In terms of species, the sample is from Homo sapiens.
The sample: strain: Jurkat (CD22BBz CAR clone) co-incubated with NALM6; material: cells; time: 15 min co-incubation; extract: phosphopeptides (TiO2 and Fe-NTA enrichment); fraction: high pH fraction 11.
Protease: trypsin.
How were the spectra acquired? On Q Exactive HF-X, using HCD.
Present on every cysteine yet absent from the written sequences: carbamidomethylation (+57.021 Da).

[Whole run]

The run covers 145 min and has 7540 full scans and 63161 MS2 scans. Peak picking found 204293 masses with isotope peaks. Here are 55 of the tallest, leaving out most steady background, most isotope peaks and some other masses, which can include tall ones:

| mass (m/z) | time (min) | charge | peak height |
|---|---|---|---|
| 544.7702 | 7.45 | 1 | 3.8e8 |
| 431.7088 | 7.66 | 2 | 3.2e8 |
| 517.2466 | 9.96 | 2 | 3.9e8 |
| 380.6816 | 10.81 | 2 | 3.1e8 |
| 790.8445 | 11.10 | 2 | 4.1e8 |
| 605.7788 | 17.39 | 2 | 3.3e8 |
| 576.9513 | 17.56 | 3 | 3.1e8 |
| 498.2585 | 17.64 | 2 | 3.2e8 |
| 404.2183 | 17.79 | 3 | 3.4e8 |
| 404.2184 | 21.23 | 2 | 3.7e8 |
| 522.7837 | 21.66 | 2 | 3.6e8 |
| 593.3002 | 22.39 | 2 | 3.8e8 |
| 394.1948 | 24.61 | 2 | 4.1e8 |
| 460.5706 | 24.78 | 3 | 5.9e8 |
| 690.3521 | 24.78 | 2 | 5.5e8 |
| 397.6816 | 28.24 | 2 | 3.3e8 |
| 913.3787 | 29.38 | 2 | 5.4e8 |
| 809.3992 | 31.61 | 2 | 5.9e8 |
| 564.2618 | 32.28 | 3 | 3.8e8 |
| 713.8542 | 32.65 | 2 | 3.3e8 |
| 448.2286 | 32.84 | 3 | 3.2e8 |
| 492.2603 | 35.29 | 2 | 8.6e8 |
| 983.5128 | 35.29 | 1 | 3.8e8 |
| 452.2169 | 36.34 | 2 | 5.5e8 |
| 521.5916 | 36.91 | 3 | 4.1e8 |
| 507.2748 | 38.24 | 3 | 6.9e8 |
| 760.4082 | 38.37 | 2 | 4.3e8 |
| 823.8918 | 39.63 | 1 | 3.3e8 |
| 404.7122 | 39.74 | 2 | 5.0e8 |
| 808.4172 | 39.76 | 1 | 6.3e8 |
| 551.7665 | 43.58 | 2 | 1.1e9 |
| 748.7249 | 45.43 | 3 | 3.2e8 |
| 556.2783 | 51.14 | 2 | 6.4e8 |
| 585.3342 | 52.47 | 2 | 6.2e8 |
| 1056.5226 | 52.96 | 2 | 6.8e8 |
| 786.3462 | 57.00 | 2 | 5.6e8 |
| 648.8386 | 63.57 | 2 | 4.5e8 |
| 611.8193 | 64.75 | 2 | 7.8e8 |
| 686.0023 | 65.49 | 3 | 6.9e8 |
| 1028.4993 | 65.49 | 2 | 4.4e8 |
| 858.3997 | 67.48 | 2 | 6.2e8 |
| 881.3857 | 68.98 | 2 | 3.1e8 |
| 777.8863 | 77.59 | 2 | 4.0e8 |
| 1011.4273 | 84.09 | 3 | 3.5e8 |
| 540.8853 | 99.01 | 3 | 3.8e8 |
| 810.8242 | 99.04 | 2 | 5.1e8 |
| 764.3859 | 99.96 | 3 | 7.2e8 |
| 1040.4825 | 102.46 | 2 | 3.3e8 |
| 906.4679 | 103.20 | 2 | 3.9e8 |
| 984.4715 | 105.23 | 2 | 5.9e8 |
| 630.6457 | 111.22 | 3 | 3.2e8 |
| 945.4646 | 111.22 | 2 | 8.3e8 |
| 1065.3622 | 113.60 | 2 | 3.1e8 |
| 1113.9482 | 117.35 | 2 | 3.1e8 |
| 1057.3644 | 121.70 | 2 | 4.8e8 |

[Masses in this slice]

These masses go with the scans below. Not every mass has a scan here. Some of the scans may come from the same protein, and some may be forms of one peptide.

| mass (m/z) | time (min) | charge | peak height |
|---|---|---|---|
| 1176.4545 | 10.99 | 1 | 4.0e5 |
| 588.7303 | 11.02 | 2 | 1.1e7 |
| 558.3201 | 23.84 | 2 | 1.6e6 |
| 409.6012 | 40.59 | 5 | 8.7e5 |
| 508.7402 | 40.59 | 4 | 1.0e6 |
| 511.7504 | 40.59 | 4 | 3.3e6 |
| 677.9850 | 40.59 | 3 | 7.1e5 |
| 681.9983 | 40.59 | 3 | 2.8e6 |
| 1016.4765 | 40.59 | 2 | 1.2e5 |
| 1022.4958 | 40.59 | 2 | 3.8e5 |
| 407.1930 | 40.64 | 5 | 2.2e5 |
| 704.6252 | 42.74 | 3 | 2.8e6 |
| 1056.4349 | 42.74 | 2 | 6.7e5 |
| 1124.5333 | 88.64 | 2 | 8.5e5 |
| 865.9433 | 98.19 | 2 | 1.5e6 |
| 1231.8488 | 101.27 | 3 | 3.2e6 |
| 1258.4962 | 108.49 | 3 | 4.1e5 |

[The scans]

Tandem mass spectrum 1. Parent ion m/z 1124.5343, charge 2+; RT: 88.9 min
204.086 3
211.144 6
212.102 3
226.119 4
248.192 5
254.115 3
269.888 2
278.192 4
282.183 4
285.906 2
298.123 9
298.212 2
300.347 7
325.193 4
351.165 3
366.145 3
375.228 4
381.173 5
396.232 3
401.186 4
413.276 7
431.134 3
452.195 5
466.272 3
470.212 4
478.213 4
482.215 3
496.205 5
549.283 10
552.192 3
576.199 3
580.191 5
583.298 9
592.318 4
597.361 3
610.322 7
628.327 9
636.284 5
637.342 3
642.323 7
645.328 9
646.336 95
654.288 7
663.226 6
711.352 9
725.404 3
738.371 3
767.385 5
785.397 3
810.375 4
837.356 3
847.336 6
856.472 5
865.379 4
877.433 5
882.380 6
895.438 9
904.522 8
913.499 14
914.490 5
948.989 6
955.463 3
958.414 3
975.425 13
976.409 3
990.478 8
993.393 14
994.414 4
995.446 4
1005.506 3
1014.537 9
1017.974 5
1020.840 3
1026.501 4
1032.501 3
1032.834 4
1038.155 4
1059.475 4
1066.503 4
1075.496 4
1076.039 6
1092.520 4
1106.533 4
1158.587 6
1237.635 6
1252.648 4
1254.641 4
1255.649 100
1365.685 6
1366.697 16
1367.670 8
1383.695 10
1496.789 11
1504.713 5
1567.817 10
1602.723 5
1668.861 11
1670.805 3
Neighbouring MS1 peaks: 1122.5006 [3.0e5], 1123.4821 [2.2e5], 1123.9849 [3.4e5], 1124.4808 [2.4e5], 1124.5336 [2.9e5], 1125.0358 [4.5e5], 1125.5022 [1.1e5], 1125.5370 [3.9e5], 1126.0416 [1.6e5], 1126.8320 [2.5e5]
Ion assignments: no assignments
Rank 1: not identified

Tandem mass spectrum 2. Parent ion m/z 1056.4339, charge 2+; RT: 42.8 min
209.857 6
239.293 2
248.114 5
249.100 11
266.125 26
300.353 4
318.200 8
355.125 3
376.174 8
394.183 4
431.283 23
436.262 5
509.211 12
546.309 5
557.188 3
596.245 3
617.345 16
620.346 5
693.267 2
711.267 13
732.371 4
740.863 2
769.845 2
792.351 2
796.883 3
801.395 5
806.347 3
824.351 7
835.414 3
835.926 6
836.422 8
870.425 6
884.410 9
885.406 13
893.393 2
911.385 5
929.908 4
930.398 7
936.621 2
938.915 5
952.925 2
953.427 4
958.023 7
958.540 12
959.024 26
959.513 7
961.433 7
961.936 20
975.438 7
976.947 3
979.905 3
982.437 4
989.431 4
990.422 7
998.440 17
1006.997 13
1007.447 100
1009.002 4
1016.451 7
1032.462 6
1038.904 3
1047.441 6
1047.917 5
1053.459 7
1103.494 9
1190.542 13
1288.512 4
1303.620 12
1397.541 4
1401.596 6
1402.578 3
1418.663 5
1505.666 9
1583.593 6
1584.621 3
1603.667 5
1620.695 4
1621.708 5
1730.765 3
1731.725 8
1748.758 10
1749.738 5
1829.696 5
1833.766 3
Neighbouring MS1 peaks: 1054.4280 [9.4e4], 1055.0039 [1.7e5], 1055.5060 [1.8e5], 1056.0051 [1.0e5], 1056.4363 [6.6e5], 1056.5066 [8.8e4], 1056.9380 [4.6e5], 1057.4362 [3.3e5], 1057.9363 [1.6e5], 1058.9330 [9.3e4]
Ion assignments: 318.200 [y2] | 431.283 [y3] | 546.309 [y4] | 617.345 [y5] | 732.371 [y6] | 1288.512 [y11] | 1401.596 [y12] | 1603.667 [y14] | 266.125 [b2] | 394.183 [b3] | 509.211 [b4] | 596.245 [b5] | 711.267 [b6] | 824.351 [b7] | 911.385 [b8] | 982.437 [b9] | 1053.459 [b10] | 801.395 [y7-H3PO4] | 961.433 [y8-H3PO4] | 1032.462 [y9-H3PO4] | 1103.494 [y10-H3PO4] | 1190.542 [y11-H3PO4] | 1303.620 [y12-H3PO4] | 1418.663 [y13-H3PO4] | 1505.666 [y14-H3PO4] | 1620.695 [y15-H3PO4] | 1748.758 [y16-H3PO4] | 1829.696 [y16-NH3] | 938.915 [y17-H3PO4^2+] | 248.114 [b2-H2O] | 249.100 [b2-NH3] | 376.174 [b3-H2O] | 693.267 [b6-H2O] | 806.347 [b7-H2O] | 1397.541 [b13-H3PO4] | 1583.593 [b15-H3PO4] | 1833.766 [b17-H3PO4] | 1007.447 [p-H3PO4^2+] | 1047.441 [p-H2O^2+] | 1047.917 [p-NH3^2+] | 1621.708 [y15-H3PO4 isotope]
Rank 1: HQQDSDLSAACS(+79.97)DADLHR(+6.02) - 99%
Protein: Ubiquitin carboxyl-terminal hydrolase 42 (USP42, Q9H9J4)

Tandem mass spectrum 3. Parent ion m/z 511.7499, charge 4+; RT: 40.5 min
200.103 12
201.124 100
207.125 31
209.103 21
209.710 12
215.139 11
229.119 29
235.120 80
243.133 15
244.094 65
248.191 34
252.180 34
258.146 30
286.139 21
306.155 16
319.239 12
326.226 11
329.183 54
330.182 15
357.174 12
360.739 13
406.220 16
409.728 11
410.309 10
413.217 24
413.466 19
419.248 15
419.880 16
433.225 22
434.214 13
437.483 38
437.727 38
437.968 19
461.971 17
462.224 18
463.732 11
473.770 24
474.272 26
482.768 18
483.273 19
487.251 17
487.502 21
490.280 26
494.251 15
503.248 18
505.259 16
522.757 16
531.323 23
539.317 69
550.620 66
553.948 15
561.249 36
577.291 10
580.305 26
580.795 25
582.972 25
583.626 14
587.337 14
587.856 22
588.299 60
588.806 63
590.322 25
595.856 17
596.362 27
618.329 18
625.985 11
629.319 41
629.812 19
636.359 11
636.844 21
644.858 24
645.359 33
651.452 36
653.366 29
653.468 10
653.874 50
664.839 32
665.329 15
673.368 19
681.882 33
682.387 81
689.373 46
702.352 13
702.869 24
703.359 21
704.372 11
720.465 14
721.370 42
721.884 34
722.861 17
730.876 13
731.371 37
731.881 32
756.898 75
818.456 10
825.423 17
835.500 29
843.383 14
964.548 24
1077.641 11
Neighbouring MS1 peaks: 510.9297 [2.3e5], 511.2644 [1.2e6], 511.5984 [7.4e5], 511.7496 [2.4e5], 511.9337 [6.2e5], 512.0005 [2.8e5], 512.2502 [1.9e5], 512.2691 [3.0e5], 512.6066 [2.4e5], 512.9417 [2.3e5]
Ion assignments: 433.225 [y3] | 561.249 [y8^2+] | 461.971 [y15^4+] | 200.103 [b3] | 434.214 [b5] | 618.329 [b7] | 689.373 [b8] | 406.220 [y6-H3PO4^2+] | 463.732 [y7-H3PO4^2+] | 580.795 [y9-H3PO4^2+] | 629.319 [y10-H3PO4^2+] | 664.839 [y11-H3PO4^2+] | 721.370 [y12-H3PO4^2+] | 756.898 [y13-H3PO4^2+] | 825.423 [y14-H3PO4^2+] | 487.251 [p-H3PO4^4+] | 462.224 [y15^4+ isotope] | 487.502 [p-H3PO4^4+ isotope]
Rank 1: AGAPHALAPHPDR(+6.02)FS(+79.97)HDR(+6.02) - 99%
Protein: Ubiquitin carboxyl-terminal hydrolase 42 (USP42, Q9H9J4)

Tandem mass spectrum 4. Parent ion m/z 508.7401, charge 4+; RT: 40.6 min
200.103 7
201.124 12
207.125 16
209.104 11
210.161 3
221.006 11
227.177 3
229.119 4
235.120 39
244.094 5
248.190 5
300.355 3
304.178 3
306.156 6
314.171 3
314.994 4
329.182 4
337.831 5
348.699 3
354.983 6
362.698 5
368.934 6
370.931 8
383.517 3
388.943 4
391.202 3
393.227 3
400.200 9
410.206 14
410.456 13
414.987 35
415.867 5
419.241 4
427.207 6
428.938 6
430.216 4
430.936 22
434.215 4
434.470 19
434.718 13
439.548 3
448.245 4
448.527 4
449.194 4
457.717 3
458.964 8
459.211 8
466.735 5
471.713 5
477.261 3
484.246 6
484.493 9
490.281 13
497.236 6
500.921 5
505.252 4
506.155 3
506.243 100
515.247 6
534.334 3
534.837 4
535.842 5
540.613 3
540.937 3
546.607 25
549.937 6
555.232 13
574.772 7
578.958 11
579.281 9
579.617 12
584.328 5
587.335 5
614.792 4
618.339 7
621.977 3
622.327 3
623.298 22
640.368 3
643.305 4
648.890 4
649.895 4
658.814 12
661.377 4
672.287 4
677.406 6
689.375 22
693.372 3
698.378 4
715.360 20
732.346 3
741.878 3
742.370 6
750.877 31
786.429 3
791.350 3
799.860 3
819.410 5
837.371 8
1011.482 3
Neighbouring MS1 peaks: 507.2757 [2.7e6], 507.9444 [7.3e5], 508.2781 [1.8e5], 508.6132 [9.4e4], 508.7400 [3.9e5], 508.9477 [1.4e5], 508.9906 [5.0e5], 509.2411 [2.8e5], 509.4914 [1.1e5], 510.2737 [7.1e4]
Against scan 3, the neutral mass is about 12.04 Da lighter. The peaks in common include that scan's b3, b5, b7 and b8. Moved by the same mass, divided by the ion's charge: scan 3's y8^2+ to 555.232, y15^4+ to 458.964.
Ion assignments: 427.207 [y3] | 449.194 [y6^2+] | 555.232 [y8^2+] | 672.287 [y10^2+] | 448.527 [y10^3+] | 799.860 [y13^2+] | 458.964 [y15^4+] | 200.103 [b3] | 434.215 [b5] | 505.252 [b6] | 618.339 [b7] | 689.375 [b8] | 786.429 [b9] | 400.200 [y6-H3PO4^2+] | 457.717 [y7-H3PO4^2+] | 1011.482 [y8-H3PO4] | 506.243 [y8-H3PO4^2+] | 574.772 [y9-H3PO4^2+] | 623.298 [y10-H3PO4^2+] | 658.814 [y11-H3PO4^2+] | 715.360 [y12-H3PO4^2+] | 750.877 [y13-H3PO4^2+] | 791.350 [y13-NH3^2+] | 819.410 [y14-H3PO4^2+] | 477.261 [a6] | 661.377 [a8] | 484.246 [p-H3PO4^4+] | 306.156 [internal APH] | 393.227 [internal HALA] | 419.241 [internal PHAL] | 490.281 [internal PHALA] | 587.335 [internal PHALAP] | 459.211 [y15^4+ isotope] | 484.493 [p-H3PO4^4+ isotope]
Rank 1: AGAPHALAPHPDRFS(+79.97)HDR - 99%
Protein: Ubiquitin carboxyl-terminal hydrolase 42 (USP42, Q9H9J4)

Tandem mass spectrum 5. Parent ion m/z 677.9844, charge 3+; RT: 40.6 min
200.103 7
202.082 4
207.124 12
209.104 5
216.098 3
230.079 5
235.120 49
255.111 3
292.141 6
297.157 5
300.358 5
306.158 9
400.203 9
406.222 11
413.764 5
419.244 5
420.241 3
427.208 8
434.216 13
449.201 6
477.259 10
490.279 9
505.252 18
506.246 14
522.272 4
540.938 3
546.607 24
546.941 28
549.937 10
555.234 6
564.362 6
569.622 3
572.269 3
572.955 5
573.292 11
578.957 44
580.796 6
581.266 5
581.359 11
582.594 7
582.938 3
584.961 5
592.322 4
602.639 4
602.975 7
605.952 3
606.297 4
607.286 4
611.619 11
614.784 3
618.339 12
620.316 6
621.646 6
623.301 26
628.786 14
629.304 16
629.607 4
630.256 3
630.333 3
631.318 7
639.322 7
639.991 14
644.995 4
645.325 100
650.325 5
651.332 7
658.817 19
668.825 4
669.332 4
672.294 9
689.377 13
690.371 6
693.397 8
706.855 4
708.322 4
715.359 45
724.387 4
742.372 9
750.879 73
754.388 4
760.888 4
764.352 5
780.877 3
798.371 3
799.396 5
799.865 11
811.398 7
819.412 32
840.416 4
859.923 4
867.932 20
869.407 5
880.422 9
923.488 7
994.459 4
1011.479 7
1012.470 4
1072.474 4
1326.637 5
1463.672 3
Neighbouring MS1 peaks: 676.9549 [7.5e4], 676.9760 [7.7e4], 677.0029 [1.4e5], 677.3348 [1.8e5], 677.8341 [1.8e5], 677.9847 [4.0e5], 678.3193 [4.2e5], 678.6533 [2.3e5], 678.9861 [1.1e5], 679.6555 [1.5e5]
Same neutral mass as scan 4, at another charge and at about the same time. Recurring here: scan 4's b5, b6, b7, b8, y3, y8^2+, y10^2+ and y13^2+.
Ion assignments: 427.208 [y3] | 555.234 [y8^2+] | 672.294 [y10^2+] | 764.352 [y12^2+] | 799.865 [y13^2+] | 611.619 [y15^3+] | 200.103 [b3] | 297.157 [b4] | 434.216 [b5] | 505.252 [b6] | 618.339 [b7] | 689.377 [b8] | 923.488 [b10] | 799.396 [y6-H3PO4] | 400.203 [y6-H3PO4^2+] | 1011.479 [y8-H3PO4] | 506.246 [y8-H3PO4^2+] | 623.301 [y10-H3PO4^2+] | 658.817 [y11-H3PO4^2+] | 715.359 [y12-H3PO4^2+] | 750.879 [y13-H3PO4^2+] | 819.412 [y14-H3PO4^2+] | 867.932 [y15-H3PO4^2+] | 754.388 [b15-H3PO4^2+] | 880.422 [b17-H3PO4^2+] | 406.222 [a5] | 477.259 [a6] | 645.325 [p-H3PO4^3+] | 207.124 [internal PH-CO] | 209.104 [internal HA] | 235.120 [internal PH] | 306.158 [internal APH] | 419.244 [internal PHAL] | 490.279 [internal PHALA]
Rank 1: AGAPHALAPHPDRFS(+79.97)HDR - 99%
Protein: Ubiquitin carboxyl-terminal hydrolase 42 (USP42, Q9H9J4)

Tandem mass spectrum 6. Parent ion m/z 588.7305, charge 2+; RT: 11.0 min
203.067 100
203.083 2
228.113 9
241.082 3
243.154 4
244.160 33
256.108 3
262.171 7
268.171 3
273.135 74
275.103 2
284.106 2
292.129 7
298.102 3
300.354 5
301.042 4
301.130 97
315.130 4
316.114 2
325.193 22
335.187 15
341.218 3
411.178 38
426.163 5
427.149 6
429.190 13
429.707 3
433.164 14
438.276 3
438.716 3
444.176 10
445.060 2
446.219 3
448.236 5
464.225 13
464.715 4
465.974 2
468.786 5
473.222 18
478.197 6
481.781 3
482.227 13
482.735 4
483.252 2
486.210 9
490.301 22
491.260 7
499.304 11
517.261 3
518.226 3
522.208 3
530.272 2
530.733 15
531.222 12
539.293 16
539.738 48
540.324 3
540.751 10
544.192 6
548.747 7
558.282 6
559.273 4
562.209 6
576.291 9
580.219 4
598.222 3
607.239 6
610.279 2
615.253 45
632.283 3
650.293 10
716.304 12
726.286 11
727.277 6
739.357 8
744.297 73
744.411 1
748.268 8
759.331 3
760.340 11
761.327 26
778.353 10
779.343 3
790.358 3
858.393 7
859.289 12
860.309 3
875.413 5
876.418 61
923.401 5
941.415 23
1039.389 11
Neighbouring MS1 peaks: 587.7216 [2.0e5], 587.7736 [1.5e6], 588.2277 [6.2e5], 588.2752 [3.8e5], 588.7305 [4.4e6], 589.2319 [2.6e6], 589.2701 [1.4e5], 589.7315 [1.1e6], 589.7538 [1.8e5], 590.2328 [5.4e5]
Ion assignments: 301.042 [y2] | 433.164 [y3] | 562.209 [y4] | 748.268 [y6] | 1039.389 [y8] | 301.130 [b2] | 429.190 [b3] | 486.210 [b4] | 615.253 [b5] | 744.297 [b6] | 876.418 [b7] | 438.716 [b7^2+] | 522.208 [b8^2+] | 203.067 [y2-H3PO4] | 335.187 [y3-H3PO4] | 464.225 [y4-H3PO4] | 544.192 [y4-H2O] | 650.293 [y6-H3PO4] | 778.353 [y7-H3PO4] | 941.415 [y8-H3PO4] | 411.178 [b3-H2O] | 598.222 [b5-NH3] | 726.286 [b6-H2O] | 727.277 [b6-NH3] | 858.393 [b7-H2O] | 429.707 [b7-H2O^2+] | 473.222 [b8-H3PO4^2+] | 273.135 [a2] | 716.304 [a6] | 539.738 [p-H3PO4^2+] | 580.219 [p-NH3^2+] | 244.160 [internal EK(+4.03)-H2O] | 262.171 [internal EK(+4.03)] | 292.129 [internal YQ] | 298.102 [internal GEE-H2O] | 315.130 [internal QGE] | 316.114 [internal GEE] | 444.176 [internal QGEE] | 448.236 [internal GEEK(+4.03)] | 478.197 [internal YQGE]
Rank 1: HYQGEEK(+4.03)S(+79.97)D - 99%
Protein: General transcription factor IIF subunit 2 (GTF2F2, P13984)

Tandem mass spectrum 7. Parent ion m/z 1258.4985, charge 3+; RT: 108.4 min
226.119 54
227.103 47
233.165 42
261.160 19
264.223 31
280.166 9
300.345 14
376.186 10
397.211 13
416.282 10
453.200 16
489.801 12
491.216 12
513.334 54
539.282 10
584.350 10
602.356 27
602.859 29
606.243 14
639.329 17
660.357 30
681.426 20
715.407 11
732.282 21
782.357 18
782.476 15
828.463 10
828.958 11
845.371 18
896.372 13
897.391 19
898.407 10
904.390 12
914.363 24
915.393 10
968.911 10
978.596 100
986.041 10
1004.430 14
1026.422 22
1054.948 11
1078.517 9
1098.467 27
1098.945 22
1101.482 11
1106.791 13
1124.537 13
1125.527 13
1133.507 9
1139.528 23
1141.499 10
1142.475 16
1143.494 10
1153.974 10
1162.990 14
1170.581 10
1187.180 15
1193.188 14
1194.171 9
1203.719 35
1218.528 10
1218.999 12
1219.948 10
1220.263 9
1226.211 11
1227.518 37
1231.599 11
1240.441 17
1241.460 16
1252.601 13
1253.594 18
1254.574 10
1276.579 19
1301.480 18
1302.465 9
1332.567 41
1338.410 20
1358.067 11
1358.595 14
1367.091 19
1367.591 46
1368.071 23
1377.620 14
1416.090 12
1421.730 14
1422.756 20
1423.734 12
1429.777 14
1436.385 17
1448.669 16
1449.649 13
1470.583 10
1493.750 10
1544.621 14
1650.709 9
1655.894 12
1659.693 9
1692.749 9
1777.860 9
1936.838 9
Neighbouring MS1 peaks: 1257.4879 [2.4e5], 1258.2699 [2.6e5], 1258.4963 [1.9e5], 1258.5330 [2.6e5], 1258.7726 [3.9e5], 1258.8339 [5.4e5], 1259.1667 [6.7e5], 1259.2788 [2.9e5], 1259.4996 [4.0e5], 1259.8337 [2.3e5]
Ion assignments: 264.223 [y2] | 539.282 [y4] | 782.357 [y6] | 897.391 [y7] | 1026.422 [y8] | 1139.528 [y9] | 1276.579 [y10] | 1377.620 [y11] | 1448.669 [y12] | 1692.749 [y14] | 904.390 [y15^2+] | 1936.838 [y16] | 968.911 [y16^2+] | 1004.430 [y17^2+] | 1054.948 [y18^2+] | 1098.467 [y19^2+] | 1162.990 [y20^2+] | 1227.518 [y21^2+] | 1332.567 [y23^2+] | 1416.090 [y24^2+] | 261.160 [b2] | 376.186 [b3] | 491.216 [b4] | 606.243 [b5] | 1153.974 [y20-H2O^2+] | 1218.999 [y21-NH3^2+] | 1367.091 [y24-H3PO4^2+] | 732.282 [b7-H3PO4] | 845.371 [b8-H3PO4] | 1302.465 [b11-H2O] | 233.165 [a2] | 1367.591 [y24-H3PO4^2+ isotope]
Rank 1: FLDDDGS(+79.97)IS(+79.97)PIEESTAEDEDATHLEDNECDIK(+4.03) - 99%
Protein: TATA box-binding protein-associated factor RNA polymerase I subunit D (TAF1D, Q9H5J8)

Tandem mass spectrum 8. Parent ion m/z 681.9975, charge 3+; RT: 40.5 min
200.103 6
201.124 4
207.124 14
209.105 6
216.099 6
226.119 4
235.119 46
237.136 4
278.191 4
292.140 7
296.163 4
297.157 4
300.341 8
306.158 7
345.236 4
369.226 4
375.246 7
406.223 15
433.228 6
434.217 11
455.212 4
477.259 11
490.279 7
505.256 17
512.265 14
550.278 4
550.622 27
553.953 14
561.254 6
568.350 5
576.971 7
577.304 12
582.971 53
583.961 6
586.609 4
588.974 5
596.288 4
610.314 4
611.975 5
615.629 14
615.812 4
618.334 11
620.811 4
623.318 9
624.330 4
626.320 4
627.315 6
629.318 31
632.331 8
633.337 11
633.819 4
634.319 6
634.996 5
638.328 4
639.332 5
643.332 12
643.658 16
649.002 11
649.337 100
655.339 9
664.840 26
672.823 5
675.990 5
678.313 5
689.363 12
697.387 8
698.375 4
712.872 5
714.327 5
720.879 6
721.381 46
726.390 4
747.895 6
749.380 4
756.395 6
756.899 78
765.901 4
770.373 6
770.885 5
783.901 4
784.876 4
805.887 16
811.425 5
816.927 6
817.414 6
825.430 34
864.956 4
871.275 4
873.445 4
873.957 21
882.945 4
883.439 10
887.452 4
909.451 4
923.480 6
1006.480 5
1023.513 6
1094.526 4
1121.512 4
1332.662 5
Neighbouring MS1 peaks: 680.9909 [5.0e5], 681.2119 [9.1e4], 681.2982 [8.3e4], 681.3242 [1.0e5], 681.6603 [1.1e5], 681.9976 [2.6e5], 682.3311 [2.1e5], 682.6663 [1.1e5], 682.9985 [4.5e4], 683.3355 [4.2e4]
Same neutral mass as scan 3, at another charge and at about the same time. Recurring here: scan 3's b3, b5, b7, b8, y3 and y8^2+.
Ion assignments: 296.163 [y2] | 433.228 [y3] | 455.212 [y6^2+] | 1121.512 [y8] | 561.254 [y8^2+] | 678.313 [y10^2+] | 770.373 [y12^2+] | 805.887 [y13^2+] | 615.629 [y15^3+] | 200.103 [b3] | 297.157 [b4] | 434.217 [b5] | 505.256 [b6] | 618.334 [b7] | 689.363 [b8] | 923.480 [b10] | 649.337 [b13^2+] | 811.425 [y6-H3PO4] | 406.223 [y6-H3PO4^2+] | 1023.513 [y8-H3PO4] | 512.265 [y8-H3PO4^2+] | 629.318 [y10-H3PO4^2+] | 664.840 [y11-H3PO4^2+] | 721.381 [y12-H3PO4^2+] | 756.899 [y13-H3PO4^2+] | 825.430 [y14-H3PO4^2+] | 873.957 [y15-H3PO4^2+] | 883.439 [b17-H3PO4^2+] | 477.259 [a6] | 675.990 [p-H2O^3+] | 207.124 [internal PH-CO] | 209.105 [internal HA] | 226.119 [internal GAP] | 235.119 [internal PH] | 306.158 [internal APH] | 490.279 [internal PHALA] | 756.395 [internal PHPDR(+6.02)F]
Rank 1: AGAPHALAPHPDR(+6.02)FS(+79.97)HDR(+6.02) - 99%
Protein: Ubiquitin carboxyl-terminal hydrolase 42 (USP42, Q9H9J4)

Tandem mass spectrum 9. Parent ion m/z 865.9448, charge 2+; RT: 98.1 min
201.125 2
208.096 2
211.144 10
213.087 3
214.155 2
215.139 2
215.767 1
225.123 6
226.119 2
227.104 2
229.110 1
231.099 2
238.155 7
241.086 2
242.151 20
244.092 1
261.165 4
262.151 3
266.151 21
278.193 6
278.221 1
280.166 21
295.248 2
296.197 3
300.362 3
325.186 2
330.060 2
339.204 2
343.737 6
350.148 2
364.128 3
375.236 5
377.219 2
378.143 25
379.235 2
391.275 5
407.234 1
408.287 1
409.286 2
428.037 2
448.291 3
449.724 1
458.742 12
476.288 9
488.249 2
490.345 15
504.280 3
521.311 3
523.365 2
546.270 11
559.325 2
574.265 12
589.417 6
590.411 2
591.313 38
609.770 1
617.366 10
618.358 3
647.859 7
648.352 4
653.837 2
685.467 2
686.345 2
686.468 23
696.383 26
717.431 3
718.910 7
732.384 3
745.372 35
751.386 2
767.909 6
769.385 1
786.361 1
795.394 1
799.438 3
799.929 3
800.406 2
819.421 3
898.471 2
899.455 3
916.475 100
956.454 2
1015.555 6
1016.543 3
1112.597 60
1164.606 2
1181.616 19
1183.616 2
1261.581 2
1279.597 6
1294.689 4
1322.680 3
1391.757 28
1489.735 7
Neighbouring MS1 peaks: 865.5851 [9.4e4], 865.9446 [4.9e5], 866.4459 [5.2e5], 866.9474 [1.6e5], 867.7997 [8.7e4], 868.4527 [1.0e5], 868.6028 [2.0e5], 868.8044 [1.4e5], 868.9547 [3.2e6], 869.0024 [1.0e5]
Ion assignments: 262.151 [y2] | 375.236 [y3] | 504.280 [y4] | 617.366 [y5] | 732.384 [y6] | 819.421 [y7] | 916.475 [y8] | 458.742 [y8^2+] | 1015.555 [y9] | 1112.597 [y10] | 1279.597 [y11] | 1489.735 [y13] | 745.372 [y13^2+] | 242.151 [b2] | 339.204 [b3] | 898.471 [y8-H2O] | 899.455 [y8-NH3] | 1181.616 [y11-H3PO4] | 1261.581 [y11-H2O] | 591.313 [y11-H3PO4^2+] | 647.859 [y12-H3PO4^2+] | 1391.757 [y13-H3PO4] | 696.383 [y13-H3PO4^2+] | 225.123 [b2-NH3] | 521.311 [b5-H3PO4] | 618.358 [b6-H3PO4] | 717.431 [b7-H3PO4] | 1016.543 [b10-H3PO4] | 214.155 [a2] | 201.125 [internal IS] | 211.144 [internal PL] | 226.119 [internal QP] | 364.128 [internal S(+79.97)PV] | 378.143 [internal PLS(+79.97)] | 574.265 [internal PLS(+79.97)PV]
Rank 1: LQPLS(+79.97)PVPSDIEISR - 99%
Protein: Monofunctional C1-tetrahydrofolate synthase, mitochondrial (MTHFD1L, Q6UB35)

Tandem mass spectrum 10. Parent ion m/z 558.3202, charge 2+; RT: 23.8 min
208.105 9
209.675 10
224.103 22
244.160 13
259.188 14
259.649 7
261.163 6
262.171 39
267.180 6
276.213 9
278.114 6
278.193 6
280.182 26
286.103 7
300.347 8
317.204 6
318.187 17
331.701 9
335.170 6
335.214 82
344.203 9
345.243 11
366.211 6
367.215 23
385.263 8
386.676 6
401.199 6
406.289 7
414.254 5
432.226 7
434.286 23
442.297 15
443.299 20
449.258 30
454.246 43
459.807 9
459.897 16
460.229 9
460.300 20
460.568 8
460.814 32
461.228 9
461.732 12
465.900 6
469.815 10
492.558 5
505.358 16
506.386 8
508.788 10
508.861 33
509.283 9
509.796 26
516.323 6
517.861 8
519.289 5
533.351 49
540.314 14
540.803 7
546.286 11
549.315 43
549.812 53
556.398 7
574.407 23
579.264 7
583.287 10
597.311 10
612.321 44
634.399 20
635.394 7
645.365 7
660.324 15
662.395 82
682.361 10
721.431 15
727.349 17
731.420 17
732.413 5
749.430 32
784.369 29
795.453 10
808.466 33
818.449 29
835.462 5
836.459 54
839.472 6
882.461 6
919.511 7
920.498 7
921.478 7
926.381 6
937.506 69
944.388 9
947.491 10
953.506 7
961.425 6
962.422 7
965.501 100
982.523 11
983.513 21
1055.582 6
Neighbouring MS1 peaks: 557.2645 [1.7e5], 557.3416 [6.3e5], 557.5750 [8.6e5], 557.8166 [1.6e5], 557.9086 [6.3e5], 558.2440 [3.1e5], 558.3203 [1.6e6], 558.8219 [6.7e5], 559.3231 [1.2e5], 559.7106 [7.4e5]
Ion assignments: 280.182 [y2] | 367.215 [y3] | 454.246 [y4] | 583.287 [y5] | 682.361 [y6] | 953.506 [y9] | 335.214 [b3] | 434.286 [b4] | 533.351 [b5] | 267.180 [b5^2+] | 662.395 [b6] | 331.701 [b6^2+] | 749.430 [b7] | 836.459 [b8] | 965.501 [b9] | 262.171 [y2-H2O] | 317.204 [b3-H2O] | 318.187 [b3-NH3] | 516.323 [b5-NH3] | 645.365 [b6-NH3] | 731.420 [b7-H2O] | 366.211 [b7-H2O^2+] | 818.449 [b8-H2O] | 947.491 [b9-H2O] | 406.289 [a4] | 505.358 [a5] | 634.399 [a6] | 721.431 [a7] | 808.466 [a8] | 937.506 [a9] | 549.315 [p-H2O^2+] | 549.812 [p-NH3^2+]
Rank 1: R(+6.02)ATVVESSEK(+4.03) - 99%
Protein: 14-3-3 protein gamma (YWHAG, P61981)

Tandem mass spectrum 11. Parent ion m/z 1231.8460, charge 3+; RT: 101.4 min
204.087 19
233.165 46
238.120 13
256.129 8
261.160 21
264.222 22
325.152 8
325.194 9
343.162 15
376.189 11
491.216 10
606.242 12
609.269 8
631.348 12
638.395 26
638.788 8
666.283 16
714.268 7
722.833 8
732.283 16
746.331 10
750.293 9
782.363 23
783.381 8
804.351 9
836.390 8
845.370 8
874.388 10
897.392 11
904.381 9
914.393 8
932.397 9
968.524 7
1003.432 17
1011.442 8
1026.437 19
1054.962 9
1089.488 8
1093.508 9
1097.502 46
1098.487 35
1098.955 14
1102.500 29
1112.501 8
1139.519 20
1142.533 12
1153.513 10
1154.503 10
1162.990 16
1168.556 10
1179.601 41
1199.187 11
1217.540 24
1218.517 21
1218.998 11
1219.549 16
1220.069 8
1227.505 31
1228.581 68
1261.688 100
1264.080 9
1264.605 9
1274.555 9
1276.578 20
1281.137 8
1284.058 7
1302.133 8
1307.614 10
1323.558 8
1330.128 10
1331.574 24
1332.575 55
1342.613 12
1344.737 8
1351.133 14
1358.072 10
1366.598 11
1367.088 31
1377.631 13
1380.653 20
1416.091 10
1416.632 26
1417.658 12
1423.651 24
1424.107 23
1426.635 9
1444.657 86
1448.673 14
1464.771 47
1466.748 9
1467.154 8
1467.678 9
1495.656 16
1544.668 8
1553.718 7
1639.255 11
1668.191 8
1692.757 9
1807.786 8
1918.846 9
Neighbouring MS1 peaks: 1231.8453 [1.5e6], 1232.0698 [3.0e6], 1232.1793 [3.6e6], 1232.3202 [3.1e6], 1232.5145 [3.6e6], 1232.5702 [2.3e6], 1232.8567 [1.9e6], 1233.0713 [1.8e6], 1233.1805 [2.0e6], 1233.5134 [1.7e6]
Against scan 7, the neutral mass is about 79.96 Da lighter. Shared peaks include that scan's y12, y14, y15^2+, y18^2+, y20^2+, y21^2+, y23^2+ and y24^2+.
Ion assignments: 264.222 [y2] | 782.363 [y6] | 897.392 [y7] | 1026.437 [y8] | 1139.519 [y9] | 1276.578 [y10] | 638.788 [y10^2+] | 1377.631 [y11] | 1448.673 [y12] | 1692.757 [y14] | 1807.786 [y15] | 904.381 [y15^2+] | 1054.962 [y18^2+] | 1162.990 [y20^2+] | 1227.505 [y21^2+] | 1284.058 [y22^2+] | 1332.575 [y23^2+] | 1416.091 [y24^2+] | 1544.668 [y27^2+] | 261.160 [b2] | 376.189 [b3] | 491.216 [b4] | 606.242 [b5] | 750.293 [b7] | 1218.517 [y21-H2O^2+] | 1218.998 [y21-NH3^2+] | 1323.558 [y23-H2O^2+] | 1367.088 [y24-H3PO4^2+] | 1423.651 [y25-H3PO4^2+] | 1467.154 [y26-H3PO4^2+] | 1495.656 [y27-H3PO4^2+] | 1668.191 [y30-H3PO4^2+] | 732.283 [b7-H2O] | 845.370 [b8-H2O] | 932.397 [b9-H3PO4] | 1142.533 [b11-H3PO4] | 233.165 [a2] | 1199.187 [p-H3PO4^3+]
Rank 1: FLDDDGSIS(+79.97)PIEESTAEDEDATHLEDNECDIK(+4.03) - 99%
Protein: TATA box-binding protein-associated factor RNA polymerase I subunit D (TAF1D, Q9H5J8)

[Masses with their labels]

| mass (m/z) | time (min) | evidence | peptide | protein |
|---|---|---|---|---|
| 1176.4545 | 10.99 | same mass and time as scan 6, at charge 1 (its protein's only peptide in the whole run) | HYQGEEK(+4.03)S(+79.97)D | GTF2F2 (rests on one peptide) |
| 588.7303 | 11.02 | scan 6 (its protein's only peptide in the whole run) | HYQGEEK(+4.03)S(+79.97)D | GTF2F2 (rests on one peptide) |
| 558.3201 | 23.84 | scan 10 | R(+6.02)ATVVESSEK(+4.03) | YWHAG |
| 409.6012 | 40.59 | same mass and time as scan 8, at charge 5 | AGAPHALAPHPDR(+6.02)FS(+79.97)HDR(+6.02) | USP42 |
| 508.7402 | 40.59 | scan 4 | AGAPHALAPHPDRFS(+79.97)HDR | USP42 |
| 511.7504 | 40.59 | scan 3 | AGAPHALAPHPDR(+6.02)FS(+79.97)HDR(+6.02) | USP42 |
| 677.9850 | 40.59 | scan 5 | AGAPHALAPHPDRFS(+79.97)HDR | USP42 |
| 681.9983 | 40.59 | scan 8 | AGAPHALAPHPDR(+6.02)FS(+79.97)HDR(+6.02) | USP42 |
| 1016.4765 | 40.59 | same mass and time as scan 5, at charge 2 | AGAPHALAPHPDRFS(+79.97)HDR | USP42 |
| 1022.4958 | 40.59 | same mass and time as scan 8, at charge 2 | AGAPHALAPHPDR(+6.02)FS(+79.97)HDR(+6.02) | USP42 |
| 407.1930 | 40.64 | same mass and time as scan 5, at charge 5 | AGAPHALAPHPDRFS(+79.97)HDR | USP42 |
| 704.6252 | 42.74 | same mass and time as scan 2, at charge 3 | HQQDSDLSAACS(+79.97)DADLHR(+6.02) | USP42 |
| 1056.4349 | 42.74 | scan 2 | HQQDSDLSAACS(+79.97)DADLHR(+6.02) | USP42 |
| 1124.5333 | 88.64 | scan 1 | unknown | - |
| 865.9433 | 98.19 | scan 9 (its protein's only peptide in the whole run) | LQPLS(+79.97)PVPSDIEISR | MTHFD1L (rests on one peptide) |
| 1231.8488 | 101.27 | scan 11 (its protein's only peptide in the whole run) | FLDDDGSIS(+79.97)PIEESTAEDEDATHLEDNECDIK(+4.03) | TAF1D (rests on one peptide) |
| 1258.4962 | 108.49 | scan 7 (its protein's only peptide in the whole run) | FLDDDGS(+79.97)IS(+79.97)PIEESTAEDEDATHLEDNECDIK(+4.03) | TAF1D (rests on one peptide) |

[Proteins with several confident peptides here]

- Scans 2, 3, 4, 5 and 8: 2 peptides of Ubiquitin carboxyl-terminal hydrolase 42 (USP42, Q9H9J4). These scans cover residues 1119-1136 and 1215-1232 of its 1324 residues.